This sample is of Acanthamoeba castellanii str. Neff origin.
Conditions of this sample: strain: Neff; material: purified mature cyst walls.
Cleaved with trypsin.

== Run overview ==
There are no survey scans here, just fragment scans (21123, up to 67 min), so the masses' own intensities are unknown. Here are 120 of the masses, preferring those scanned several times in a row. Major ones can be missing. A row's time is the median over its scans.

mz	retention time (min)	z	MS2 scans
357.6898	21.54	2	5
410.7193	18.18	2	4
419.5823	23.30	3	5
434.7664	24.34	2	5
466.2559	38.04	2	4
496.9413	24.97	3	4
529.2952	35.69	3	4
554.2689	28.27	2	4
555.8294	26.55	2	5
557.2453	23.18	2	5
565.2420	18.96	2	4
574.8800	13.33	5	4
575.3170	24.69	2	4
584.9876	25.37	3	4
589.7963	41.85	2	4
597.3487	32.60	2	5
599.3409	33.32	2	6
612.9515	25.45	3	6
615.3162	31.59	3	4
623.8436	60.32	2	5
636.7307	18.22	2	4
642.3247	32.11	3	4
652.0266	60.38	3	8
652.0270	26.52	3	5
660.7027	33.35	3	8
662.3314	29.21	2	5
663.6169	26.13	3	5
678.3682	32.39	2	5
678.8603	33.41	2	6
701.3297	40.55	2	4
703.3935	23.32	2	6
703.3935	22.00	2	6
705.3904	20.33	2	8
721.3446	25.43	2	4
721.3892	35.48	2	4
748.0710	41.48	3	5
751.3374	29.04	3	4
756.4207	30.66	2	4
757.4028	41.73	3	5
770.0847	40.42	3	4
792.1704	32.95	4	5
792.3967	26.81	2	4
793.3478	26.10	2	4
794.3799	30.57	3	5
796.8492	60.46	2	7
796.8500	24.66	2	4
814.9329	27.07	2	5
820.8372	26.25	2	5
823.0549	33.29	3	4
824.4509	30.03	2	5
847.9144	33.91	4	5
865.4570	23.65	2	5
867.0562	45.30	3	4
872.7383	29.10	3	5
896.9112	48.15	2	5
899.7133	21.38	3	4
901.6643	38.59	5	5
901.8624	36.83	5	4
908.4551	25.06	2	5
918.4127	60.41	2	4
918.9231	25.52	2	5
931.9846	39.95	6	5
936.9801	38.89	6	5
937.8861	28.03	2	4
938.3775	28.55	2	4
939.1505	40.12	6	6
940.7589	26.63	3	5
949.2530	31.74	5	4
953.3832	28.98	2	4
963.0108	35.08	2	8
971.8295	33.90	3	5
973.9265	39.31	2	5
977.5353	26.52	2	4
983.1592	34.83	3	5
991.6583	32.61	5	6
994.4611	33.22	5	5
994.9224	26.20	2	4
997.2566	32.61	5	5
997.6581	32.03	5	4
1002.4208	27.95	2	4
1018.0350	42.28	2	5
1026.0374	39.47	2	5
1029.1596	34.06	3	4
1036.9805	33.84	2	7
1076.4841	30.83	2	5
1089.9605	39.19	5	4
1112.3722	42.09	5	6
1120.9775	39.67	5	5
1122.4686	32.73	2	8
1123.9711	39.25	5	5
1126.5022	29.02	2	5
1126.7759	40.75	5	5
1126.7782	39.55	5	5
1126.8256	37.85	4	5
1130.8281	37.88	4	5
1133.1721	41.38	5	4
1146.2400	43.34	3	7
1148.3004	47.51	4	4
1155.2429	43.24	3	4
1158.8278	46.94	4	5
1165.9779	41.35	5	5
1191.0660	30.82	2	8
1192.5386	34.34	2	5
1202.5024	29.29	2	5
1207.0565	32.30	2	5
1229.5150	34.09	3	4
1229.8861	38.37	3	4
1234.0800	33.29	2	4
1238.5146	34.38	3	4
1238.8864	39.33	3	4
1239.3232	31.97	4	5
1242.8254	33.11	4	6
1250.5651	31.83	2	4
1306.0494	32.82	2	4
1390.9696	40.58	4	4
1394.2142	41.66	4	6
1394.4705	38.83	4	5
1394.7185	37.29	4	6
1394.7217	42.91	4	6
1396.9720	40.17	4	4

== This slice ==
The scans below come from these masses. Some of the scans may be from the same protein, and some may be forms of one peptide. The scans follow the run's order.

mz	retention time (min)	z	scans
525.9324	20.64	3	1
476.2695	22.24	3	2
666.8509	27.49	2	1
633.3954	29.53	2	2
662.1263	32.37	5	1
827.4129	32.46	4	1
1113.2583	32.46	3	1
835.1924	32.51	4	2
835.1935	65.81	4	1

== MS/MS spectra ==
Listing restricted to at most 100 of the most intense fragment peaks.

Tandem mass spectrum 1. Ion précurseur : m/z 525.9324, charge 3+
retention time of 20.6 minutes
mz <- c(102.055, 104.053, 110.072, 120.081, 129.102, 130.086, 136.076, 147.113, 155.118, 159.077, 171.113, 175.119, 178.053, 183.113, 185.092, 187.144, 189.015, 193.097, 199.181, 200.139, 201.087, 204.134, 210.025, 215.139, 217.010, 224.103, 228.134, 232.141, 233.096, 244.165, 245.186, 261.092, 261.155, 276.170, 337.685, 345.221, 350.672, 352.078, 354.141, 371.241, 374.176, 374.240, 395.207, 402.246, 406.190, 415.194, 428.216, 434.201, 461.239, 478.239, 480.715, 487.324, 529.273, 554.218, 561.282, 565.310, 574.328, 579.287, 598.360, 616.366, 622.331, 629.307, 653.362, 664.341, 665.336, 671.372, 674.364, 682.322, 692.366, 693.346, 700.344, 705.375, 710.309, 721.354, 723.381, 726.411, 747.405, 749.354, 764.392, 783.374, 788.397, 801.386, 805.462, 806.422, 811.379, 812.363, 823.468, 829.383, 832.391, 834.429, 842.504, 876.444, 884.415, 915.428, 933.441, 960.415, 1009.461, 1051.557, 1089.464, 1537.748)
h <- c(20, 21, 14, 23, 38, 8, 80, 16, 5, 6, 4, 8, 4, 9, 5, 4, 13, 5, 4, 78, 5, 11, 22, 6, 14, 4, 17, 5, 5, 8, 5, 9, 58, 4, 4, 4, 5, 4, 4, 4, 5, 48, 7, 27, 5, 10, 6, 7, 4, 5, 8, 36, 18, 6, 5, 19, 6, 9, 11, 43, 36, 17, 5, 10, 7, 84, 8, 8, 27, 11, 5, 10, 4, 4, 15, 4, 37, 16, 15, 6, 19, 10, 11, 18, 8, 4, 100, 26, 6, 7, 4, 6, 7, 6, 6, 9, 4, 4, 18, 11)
Marked peaks: y3 261.155, y4 374.240, y6 616.366, y1-H2O 129.102, y7 747.405, y5 487.324, b7 829.383, immonium F 120.081, immonium M 104.053, immonium E 102.055, precursor^2+ 788.397, b9 1089.464, b5 629.307, IGG internal 228.134, y1 147.113, immonium H 110.072, y2 204.134, y6-H2O 598.360, b7^2+ 415.194, a7 801.386, b8 960.415, y1-NH3 130.086, y5^2+ 244.165, b8^2+ 480.715, b7-H2O 811.379, y8 876.444, b6 700.344, b6^2+ 350.672, MEI internal 374.176, b7-H2O^2+ 406.190, HTD internal 354.141, b7-NH3 812.363, b2 276.170
Sequence: FKHTDAEMEIIGGK
Estimated probability: 99%
Source protein: Ribosomal protein L6, putative (ACA1_094930, L8GJF7)

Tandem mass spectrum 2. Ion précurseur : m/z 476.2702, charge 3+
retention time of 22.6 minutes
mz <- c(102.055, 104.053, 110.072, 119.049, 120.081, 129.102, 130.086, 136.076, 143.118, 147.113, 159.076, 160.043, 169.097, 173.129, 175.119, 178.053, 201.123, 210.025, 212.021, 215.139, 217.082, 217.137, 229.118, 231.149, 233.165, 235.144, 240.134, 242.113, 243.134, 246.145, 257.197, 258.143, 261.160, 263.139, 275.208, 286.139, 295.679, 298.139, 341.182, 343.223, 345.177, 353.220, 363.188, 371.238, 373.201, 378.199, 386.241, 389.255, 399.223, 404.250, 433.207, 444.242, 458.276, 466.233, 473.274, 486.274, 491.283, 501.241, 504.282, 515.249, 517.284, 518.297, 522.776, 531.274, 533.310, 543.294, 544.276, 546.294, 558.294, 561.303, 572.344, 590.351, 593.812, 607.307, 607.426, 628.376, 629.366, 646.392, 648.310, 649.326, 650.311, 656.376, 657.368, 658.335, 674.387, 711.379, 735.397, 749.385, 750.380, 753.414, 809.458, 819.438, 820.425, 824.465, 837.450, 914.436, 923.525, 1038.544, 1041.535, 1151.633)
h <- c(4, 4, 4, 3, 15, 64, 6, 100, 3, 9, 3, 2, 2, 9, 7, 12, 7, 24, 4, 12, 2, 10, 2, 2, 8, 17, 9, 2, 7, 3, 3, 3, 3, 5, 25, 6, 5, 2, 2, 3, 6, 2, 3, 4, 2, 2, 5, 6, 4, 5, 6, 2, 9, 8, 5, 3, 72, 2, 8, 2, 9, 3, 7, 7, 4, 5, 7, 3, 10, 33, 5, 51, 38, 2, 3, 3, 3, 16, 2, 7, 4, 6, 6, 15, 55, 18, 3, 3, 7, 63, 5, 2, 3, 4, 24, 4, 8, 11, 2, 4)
Marked peaks: immonium Y 136.076, y4 491.283, y1-H2O 129.102, y6 753.414, b6 674.387, y5 590.351, b5 561.303, y2 275.208, b7 837.450, YV-CO internal 235.144, a6 646.392, immonium F 120.081, y9 1038.544, EK-H2O internal 240.134, y1 147.113, y8 923.525, FL-CO internal 233.165, b4 504.282, b5-NH3 544.276, LD-CO internal 201.123, b3 389.255, LDG internal 286.139, SEK internal 345.177, FLDG internal 433.207, y1-NH3 130.086, b6-H2O 656.376, a7 809.458, b5-H2O 543.294, y3 404.250, YV internal 263.139, y4-H2O 473.274, y5^2+ 295.679, y5-H2O 572.344, y3-H2O 386.241, LDGI internal 399.223, y10 1151.633, immonium E 102.055, a5 533.310, y2-H2O 257.197, EK internal 258.143, b4-H2O 486.274, y4^2+ 246.145, y6-H2O 735.397, FL internal 261.160, b7-NH3 820.425, VSEK internal 444.242, b7-H2O 819.438, LD internal 229.118, SE internal 217.082
Sequence: KFLDGIYVSEKK
Estimated probability: 99%
Source protein: Ribosomal protein L6, putative (ACA1_094930, L8GJF7)

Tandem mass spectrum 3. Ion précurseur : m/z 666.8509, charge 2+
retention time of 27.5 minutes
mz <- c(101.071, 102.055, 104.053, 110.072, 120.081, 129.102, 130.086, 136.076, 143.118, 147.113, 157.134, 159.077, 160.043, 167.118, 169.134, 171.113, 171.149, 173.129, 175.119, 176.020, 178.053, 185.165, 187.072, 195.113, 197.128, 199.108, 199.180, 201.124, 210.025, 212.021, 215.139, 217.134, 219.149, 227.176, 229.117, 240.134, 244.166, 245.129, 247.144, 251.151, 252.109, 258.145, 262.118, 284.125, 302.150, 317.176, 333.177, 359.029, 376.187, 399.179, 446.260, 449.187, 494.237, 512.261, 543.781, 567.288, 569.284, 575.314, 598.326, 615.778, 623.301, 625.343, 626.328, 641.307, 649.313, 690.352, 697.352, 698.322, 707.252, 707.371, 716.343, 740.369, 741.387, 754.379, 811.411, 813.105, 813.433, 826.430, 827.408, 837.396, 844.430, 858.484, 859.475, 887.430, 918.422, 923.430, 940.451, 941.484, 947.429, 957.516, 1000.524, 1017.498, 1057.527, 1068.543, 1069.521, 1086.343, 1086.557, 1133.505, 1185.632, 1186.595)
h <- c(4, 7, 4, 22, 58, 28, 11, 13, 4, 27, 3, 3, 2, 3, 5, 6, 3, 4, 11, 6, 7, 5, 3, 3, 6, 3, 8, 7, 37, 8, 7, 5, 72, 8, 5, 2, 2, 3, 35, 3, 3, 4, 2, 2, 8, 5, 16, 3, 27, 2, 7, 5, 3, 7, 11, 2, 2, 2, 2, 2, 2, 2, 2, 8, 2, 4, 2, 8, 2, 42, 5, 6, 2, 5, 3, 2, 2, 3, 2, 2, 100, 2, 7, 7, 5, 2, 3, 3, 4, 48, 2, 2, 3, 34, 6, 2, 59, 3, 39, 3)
Marked peaks: y7 844.430, a2 219.149, y9 1086.557, immonium F 120.081, y8 957.516, y6 707.371, y10 1185.632, b2 247.144, y9-H2O 1068.543, y1-H2O 129.102, y1 147.113, b3 376.187, immonium H 110.072, y3 333.177, y1-NH3 130.086, y9^2+ 543.781, immonium E 102.055, y4 446.260, IHNF internal 512.261, VE-CO internal 201.124, b6 740.369, y9-NH3 1069.521, LG internal 171.113, VE internal 229.117, y6-NH3 690.352, y2-H2O 258.145, LG-CO internal 143.118, HN internal 252.109, GE-CO internal 159.077, IH internal 251.151, EIHN internal 494.237, GE internal 187.072, b10 1186.595, b5 626.328, y7-NH3 827.408, HNF internal 399.179, b8 1000.524, NF internal 262.118, y5-H2O 575.314
Sequence: FVEIHNFLGEK
Estimated probability: 99%
Source protein: Ribosomal protein L6, putative (ACA1_094930, L8GJF7)

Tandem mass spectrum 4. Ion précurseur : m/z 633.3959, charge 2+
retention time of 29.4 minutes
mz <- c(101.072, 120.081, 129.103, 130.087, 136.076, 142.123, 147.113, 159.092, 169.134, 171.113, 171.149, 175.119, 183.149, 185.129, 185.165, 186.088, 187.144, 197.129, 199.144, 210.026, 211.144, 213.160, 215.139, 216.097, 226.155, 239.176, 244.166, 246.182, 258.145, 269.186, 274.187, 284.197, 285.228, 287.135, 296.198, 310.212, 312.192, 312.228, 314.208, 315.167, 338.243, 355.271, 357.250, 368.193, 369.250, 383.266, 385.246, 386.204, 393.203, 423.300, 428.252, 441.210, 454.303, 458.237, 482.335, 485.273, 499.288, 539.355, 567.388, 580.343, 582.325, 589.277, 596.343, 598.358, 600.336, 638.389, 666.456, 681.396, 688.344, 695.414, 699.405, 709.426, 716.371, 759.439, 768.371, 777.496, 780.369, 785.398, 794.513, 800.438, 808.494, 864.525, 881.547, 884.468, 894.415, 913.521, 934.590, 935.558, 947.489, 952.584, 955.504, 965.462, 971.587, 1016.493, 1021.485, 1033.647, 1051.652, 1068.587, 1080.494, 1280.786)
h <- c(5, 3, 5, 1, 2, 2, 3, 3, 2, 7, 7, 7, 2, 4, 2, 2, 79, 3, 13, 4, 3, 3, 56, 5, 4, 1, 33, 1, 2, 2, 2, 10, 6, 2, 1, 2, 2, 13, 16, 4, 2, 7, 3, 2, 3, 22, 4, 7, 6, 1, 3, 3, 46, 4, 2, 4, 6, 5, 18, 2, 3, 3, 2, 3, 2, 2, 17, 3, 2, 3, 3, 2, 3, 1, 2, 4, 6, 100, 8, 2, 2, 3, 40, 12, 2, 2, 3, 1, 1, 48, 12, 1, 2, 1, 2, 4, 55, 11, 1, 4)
Marked peaks: a2 187.144, b2 215.139, y10 1051.652, y9 952.584, y4 454.303, y8 881.547, y2 244.166, y5 567.388, y6 666.456, b3 314.208, IVA internal 284.197, y7 794.513, VA internal 171.113, VASQ internal 386.204, immonium Q 101.072, y1-H2O 129.103, SQ internal 216.097, y10-H2O 1033.647, y7-NH3 777.496, b4 385.246, SQV internal 315.167, y2-H2O 226.155, y1 147.113, IV internal 213.160, b7-H2O 681.396, LP internal 211.144, y3 357.250, y8-NH3 864.525, b6-H2O 582.325, b7 699.405, SQVL internal 428.252, b2-H2O 197.129, VLP internal 310.212, IV-CO internal 185.165, ASQ internal 287.135, LP-CO internal 183.149, b6 600.336, VAS internal 258.145, b3-H2O 296.198, VLPL internal 423.300, y9-NH3 935.558, y1-NH3 130.087
Sequence: TIVASQVLPLPK
Estimated probability: 99%
Source protein: Ribosomal protein L6, putative (ACA1_094930, L8GJF7)

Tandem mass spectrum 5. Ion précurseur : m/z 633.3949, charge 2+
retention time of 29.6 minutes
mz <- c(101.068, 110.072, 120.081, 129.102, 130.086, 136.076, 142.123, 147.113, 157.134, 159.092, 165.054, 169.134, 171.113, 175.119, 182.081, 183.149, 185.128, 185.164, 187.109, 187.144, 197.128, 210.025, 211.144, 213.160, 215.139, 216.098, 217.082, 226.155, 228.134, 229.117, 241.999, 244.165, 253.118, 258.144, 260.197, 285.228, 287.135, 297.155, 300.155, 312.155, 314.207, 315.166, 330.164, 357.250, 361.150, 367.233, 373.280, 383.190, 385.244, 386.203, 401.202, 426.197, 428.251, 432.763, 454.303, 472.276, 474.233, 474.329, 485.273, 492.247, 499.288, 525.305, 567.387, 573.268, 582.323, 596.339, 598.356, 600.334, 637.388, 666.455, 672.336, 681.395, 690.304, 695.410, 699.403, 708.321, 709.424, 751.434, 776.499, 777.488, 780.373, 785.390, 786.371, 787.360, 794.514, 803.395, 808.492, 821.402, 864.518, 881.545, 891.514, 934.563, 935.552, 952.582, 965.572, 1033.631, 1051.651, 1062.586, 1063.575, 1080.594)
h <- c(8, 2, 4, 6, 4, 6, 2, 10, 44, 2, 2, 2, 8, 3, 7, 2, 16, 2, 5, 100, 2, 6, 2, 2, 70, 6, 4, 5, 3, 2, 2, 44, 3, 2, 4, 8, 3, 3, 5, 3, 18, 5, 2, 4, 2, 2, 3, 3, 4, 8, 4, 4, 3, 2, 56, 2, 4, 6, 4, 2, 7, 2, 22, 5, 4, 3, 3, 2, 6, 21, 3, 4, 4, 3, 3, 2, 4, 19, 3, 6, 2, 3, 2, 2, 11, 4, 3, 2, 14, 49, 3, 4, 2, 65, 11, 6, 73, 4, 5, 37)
The same precursor as scan 4 and at about the same time. The peaks in common include that scan's y3, y4, y5, y6, y7, y8, y9 and y10.
Marked peaks: a2 187.144, y10 1051.651, b2 215.139, y9 952.582, y4 454.303, y8 881.545, y2 244.165, y5 567.387, y6 666.455, b3 314.207, y8-NH3 864.518, y7 794.514, y1 147.113, VASQ internal 386.203, VA internal 171.113, y7-NH3 777.488, SQ internal 216.098, y10-H2O 1033.631, y1-H2O 129.102, y2-H2O 226.155, SQV internal 315.166, b4 385.244, y3 357.250, b6-H2O 582.323, y1-NH3 130.086, b7-H2O 681.395, SQV-H2O internal 297.155, b7 699.403, SQVL internal 428.251, ASQ internal 287.135, QV internal 228.134, LP internal 211.144, VAS internal 258.144, y9-NH3 935.552, y8-NH3^2+ 432.763, IV internal 213.160, LP-CO internal 183.149, b5 472.276, IV-CO internal 185.164, b6 600.334, b2-H2O 197.128, b4-H2O 367.233
Sequence: TIVASQVLPLPK
Estimated probability: 99%
Source protein: Ribosomal protein L6, putative (ACA1_094930, L8GJF7)
Probable second peptide in the scan: ALDTLNYTLIK [z=2] - b2 185.128, y2 260.197, b3 300.155, y3 373.280, b4 401.202, y4 474.329, y5 637.388, y6 751.434, y8 965.572, y9 1080.594

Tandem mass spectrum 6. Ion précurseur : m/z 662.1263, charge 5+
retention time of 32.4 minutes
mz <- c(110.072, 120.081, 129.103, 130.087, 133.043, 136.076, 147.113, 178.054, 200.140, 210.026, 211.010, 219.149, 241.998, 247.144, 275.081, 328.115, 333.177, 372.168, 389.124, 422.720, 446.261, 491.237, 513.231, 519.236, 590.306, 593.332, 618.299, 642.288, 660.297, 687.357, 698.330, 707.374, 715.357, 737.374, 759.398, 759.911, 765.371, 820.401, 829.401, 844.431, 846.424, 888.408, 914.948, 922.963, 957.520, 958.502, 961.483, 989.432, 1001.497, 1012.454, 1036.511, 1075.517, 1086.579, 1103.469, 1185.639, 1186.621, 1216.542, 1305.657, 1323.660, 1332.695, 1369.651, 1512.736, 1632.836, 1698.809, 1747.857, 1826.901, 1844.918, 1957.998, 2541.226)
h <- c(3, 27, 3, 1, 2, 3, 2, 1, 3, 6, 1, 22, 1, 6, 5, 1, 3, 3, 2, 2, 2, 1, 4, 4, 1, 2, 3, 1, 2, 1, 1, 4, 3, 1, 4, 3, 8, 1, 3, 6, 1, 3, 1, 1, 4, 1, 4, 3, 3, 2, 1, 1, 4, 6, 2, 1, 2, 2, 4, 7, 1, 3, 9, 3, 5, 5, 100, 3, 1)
Compared with scan 3, the neutral mass is about 1973.91 Da heavier. Recurring here: that scan's b2, y1, y3, y4, y6, y7, y8 and y10.
Marked peaks: y16 1844.918, immonium F 120.081, a2 219.149, y14 1632.836, b6 765.371, y11 1332.695, b2 247.144, y7 844.431, NC(cam) internal 275.081, y15 1747.857, y16-H2O 1826.901, y6 707.374, YAHF internal 519.236, y8 957.520, PDDGK internal 513.231, b8 961.483, y1-H2O 129.103, b5 618.299, immonium H 110.072, y17 1957.998, immonium Y 136.076, y3 333.177, YAH internal 372.168, immonium C(cam) 133.043, y1 147.113, y10 1185.639, y7^2+ 422.720, y5 593.332, NC(cam)N internal 389.124, PDDGKF internal 660.297, y4 446.261, PDD internal 328.115, PVNC(cam)NI internal 698.330, a6 737.374, y16^2+ 922.963, y1-NH3 130.087, a5 590.306
Sequence: FVYAHFPVNC(cam)NIPDDGKFVEIHNFLGEK
Estimated probability: 99%
Source protein: Ribosomal protein L6, putative (ACA1_094930, L8GJF7)

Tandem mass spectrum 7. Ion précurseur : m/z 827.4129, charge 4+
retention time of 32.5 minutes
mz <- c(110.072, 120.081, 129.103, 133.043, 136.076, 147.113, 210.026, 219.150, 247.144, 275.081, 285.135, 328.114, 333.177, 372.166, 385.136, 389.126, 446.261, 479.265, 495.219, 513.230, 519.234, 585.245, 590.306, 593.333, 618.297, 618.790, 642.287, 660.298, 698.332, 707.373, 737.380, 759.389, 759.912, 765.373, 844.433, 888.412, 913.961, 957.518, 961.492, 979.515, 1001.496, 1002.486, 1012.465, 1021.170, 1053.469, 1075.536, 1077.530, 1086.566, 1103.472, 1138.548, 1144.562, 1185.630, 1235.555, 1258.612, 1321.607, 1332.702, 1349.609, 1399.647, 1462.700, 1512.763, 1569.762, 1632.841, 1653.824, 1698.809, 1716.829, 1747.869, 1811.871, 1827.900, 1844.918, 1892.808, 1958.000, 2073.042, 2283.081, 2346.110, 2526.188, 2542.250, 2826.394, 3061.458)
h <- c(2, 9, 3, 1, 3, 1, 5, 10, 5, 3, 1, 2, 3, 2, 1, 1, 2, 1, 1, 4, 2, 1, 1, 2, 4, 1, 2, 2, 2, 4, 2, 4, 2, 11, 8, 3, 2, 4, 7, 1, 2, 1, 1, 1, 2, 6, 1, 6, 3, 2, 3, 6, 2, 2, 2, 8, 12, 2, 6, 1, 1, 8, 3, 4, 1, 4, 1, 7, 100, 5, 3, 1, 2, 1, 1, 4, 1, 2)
Same neutral mass as scan 6, at another charge and at about the same time. The peaks in common include that scan's y7, y8, y10, y11, y14, y15, y16 and y17.
Marked peaks: y16 1844.918, b11 1349.609, b6 765.373, a2 219.150, immonium F 120.081, y7 844.433, y14 1632.841, y11 1332.702, b8 961.492, y16-NH3 1827.900, b9 1075.536, b12 1462.700, y10 1185.630, y9 1086.566, b2 247.144, b5 618.297, y6 707.373, PDDGK internal 513.230, y22 2542.250, y15 1747.869, y8 957.518, y17 1958.000, y3 333.177, NC(cam) internal 275.081, immonium Y 136.076, y1-H2O 129.103, immonium H 110.072, YAHF internal 519.234, PDDGKF internal 660.298, YAH internal 372.166, PDD internal 328.114, y5 593.333, b10 1235.555, y16-H2O^2+ 913.961, PVNC(cam)NI internal 698.332, y4 446.261, a6 737.380, immonium C(cam) 133.043, a5 590.306, y1 147.113, y20 2346.110, PDDG internal 385.136, y17^2+ 979.515, PVNC(cam)N internal 585.245, y8^2+ 479.265, y24 2826.394, HF internal 285.135, NC(cam)N internal 389.126
Sequence: FVYAHFPVNC(cam)NIPDDGKFVEIHNFLGEK
Estimated probability: 90%
Source protein: Ribosomal protein L6, putative (ACA1_094930, L8GJF7)

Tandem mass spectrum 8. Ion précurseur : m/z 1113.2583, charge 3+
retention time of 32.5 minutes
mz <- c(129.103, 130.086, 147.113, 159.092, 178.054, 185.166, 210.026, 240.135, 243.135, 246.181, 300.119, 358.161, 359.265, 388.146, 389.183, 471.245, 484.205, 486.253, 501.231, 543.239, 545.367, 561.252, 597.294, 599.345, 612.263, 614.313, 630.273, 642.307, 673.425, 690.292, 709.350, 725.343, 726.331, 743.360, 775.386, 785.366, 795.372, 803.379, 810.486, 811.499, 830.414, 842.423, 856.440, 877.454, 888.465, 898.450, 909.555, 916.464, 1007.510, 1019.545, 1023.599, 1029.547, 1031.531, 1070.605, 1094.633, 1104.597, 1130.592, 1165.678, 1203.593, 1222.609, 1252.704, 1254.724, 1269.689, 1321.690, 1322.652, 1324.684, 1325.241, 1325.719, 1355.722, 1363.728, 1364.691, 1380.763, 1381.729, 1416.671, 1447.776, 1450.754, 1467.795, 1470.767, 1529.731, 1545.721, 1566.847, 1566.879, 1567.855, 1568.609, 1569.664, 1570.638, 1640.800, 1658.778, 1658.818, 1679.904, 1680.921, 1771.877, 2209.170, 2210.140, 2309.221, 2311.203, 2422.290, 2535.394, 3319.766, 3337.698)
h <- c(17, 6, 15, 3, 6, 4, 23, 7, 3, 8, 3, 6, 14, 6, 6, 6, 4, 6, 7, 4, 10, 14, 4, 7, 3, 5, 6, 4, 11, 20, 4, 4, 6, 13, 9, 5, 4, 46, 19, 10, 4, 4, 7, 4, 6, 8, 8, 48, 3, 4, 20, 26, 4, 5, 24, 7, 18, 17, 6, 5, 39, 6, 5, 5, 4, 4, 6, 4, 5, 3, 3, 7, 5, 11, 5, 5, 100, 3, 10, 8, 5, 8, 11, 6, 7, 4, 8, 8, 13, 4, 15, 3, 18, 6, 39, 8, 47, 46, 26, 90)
Marked peaks: y14 1467.795, b8 916.464, y23 2422.290, b7 803.379, y24 2535.394, y12 1252.704, y22 2309.221, b9 1029.547, y10 1094.633, b6 690.292, y9 1023.599, y7 810.486, b10 1130.592, y11 1165.678, y1-H2O 129.103, y1 147.113, b5 561.252, y3 359.265, b15 1658.818, b13 1416.671, y6 673.425, y5 545.367, a7 775.386, b8-H2O 898.450, b15-H2O 1640.800, y2 246.181, y8 909.555, y13 1380.763, y21^2+ 1104.597, TGND internal 388.146, a8 888.465, y1-NH3 130.086, KDEI internal 486.253, DEII internal 471.245, DEI internal 358.161, b7-H2O 785.366, y14-NH3 1450.754, y15 1566.847, b16-H2O^2+ 877.454, b5-H2O 543.239, b3-H2O 300.119, y13-NH3 1363.728, b16 1771.877, EI internal 243.135
Sequence: STEKDEIILTGNDLELVSQSAANVHQSVLVK
Estimated probability: 99%
Source protein: Ribosomal protein L6, putative (ACA1_094930, L8GJF7)

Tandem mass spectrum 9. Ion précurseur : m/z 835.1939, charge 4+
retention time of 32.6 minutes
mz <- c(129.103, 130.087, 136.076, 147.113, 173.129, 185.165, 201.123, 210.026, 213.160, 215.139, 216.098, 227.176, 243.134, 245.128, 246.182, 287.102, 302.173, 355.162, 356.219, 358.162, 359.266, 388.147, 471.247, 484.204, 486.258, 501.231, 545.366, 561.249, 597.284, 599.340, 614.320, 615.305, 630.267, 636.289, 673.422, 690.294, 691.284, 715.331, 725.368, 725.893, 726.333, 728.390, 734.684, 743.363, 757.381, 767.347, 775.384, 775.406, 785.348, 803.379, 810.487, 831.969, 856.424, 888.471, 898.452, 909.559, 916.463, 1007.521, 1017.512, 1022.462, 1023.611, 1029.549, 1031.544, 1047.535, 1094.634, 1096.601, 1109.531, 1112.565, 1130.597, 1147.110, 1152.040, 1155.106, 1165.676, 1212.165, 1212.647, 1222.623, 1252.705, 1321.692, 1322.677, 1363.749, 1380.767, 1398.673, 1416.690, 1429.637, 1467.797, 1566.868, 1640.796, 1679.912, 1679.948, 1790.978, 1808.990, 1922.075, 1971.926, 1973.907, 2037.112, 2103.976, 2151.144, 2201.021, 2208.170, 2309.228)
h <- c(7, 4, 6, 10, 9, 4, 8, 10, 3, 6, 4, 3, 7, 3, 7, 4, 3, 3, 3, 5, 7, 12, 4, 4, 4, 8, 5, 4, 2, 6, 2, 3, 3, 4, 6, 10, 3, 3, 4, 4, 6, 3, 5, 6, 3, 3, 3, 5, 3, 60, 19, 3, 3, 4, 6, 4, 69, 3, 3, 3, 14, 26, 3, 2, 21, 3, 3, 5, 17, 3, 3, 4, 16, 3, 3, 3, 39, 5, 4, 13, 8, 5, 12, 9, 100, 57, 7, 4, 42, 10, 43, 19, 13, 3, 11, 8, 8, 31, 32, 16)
The same neutral mass as scan 8, at another charge and at about the same time. Recurring here: that scan's y8, y10, y11, y12, y13, y14, y15 and y22.
Marked peaks: y14 1467.797, b8 916.463, b7 803.379, y15 1566.868, y17 1808.990, y16 1679.948, y12 1252.705, y21 2208.170, b9 1029.549, y10 1094.634, y7 810.487, y18 1922.075, b10 1130.597, y22 2309.228, y11 1165.676, y13-NH3 1363.749, TGND internal 388.147, b13 1416.690, y19 2037.112, y17-H2O 1790.978, b6 690.294, y1 147.113, y13 1380.767, y20 2151.144, b15-H2O 1640.796, y2 246.182, y3 359.266, y1-H2O 129.103, EI internal 243.134, y6 673.422, b8-H2O 898.452, LT internal 215.139, DEI internal 358.162, b13-H2O 1398.673, y5 545.366, y22^2+ 1155.106, y8 909.559, DEII internal 471.247, GND internal 287.102, a8 888.471, SQ internal 216.098, y14-NH3^2+ 725.893, y1-NH3 130.087, LV-CO internal 185.165, KDEI internal 486.258, b5 561.249, EII internal 356.219, II internal 227.176, y16-NH3^2+ 831.969, LV internal 213.160, a7 775.384
Sequence: STEKDEIILTGNDLELVSQSAANVHQSVLVK
Estimated probability: 99%
Source protein: Ribosomal protein L6, putative (ACA1_094930, L8GJF7)

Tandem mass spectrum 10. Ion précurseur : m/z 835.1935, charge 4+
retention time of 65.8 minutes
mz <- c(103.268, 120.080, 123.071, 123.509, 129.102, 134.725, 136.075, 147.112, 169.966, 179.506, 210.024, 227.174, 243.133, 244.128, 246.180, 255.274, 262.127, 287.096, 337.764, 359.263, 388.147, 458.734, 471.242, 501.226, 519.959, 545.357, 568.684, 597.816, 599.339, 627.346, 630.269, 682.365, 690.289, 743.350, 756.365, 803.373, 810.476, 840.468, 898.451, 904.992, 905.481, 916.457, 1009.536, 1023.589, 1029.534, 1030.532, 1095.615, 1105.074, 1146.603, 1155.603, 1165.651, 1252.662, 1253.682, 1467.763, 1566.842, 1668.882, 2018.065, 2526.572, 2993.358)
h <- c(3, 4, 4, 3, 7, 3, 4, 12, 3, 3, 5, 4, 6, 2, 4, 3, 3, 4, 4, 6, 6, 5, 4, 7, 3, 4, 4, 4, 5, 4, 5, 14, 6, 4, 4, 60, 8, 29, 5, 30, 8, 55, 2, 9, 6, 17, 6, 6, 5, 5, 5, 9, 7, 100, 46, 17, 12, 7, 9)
The same precursor as scan 9, but 33 min later. Shared peaks include scan 9's b9, y1, y2, y3, y5, y7, y11 and y15.
Marked peaks: b7 803.373, b8 916.457, y15 1566.842, y17^2+ 904.992, y16^2+ 840.468, y13-NH3^2+ 682.365, y1 147.112, y9 1023.589, y7 810.476, y1-H2O 129.102, y3 359.263, b9 1029.534, EI internal 243.133, b6 690.289, b8-H2O 898.451, y11 1165.651, b8^2+ 458.734, II internal 227.174, y2 246.180, y5 545.357, DEII internal 471.242, GND internal 287.096, KD internal 244.128
Sequence: STEKDEIILTGNDLELVSQSAANVHQSVLVK
Estimated probability: 99%
Source protein: Ribosomal protein L6, putative (ACA1_094930, L8GJF7)

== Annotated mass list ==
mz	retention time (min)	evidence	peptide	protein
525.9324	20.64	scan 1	FKHTDAEMEIIGGK	Ribosomal protein L6, putative (L8GJF7)
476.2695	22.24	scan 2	KFLDGIYVSEKK	Ribosomal protein L6, putative (L8GJF7)
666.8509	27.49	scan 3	FVEIHNFLGEK	Ribosomal protein L6, putative (L8GJF7)
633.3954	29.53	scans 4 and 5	TIVASQVLPLPK	Ribosomal protein L6, putative (L8GJF7)
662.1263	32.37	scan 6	FVYAHFPVNC(cam)NIPDDGKFVEIHNFLGEK	Ribosomal protein L6, putative (L8GJF7)
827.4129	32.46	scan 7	FVYAHFPVNC(cam)NIPDDGKFVEIHNFLGEK	Ribosomal protein L6, putative (L8GJF7)
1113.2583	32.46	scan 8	STEKDEIILTGNDLELVSQSAANVHQSVLVK	Ribosomal protein L6, putative (L8GJF7)
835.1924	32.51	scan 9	STEKDEIILTGNDLELVSQSAANVHQSVLVK	Ribosomal protein L6, putative (L8GJF7)
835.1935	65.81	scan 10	STEKDEIILTGNDLELVSQSAANVHQSVLVK	Ribosomal protein L6, putative (L8GJF7)

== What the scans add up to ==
- Scans 1, 2, 3, 4, 5, 6, 7, 8, 9 and 10: 6 peptides of Ribosomal protein L6, putative (ACA1_094930, L8GJF7). These scans cover residues 3-14, 38-51, 94-121, 137-167 and 173-184 of its 189 residues.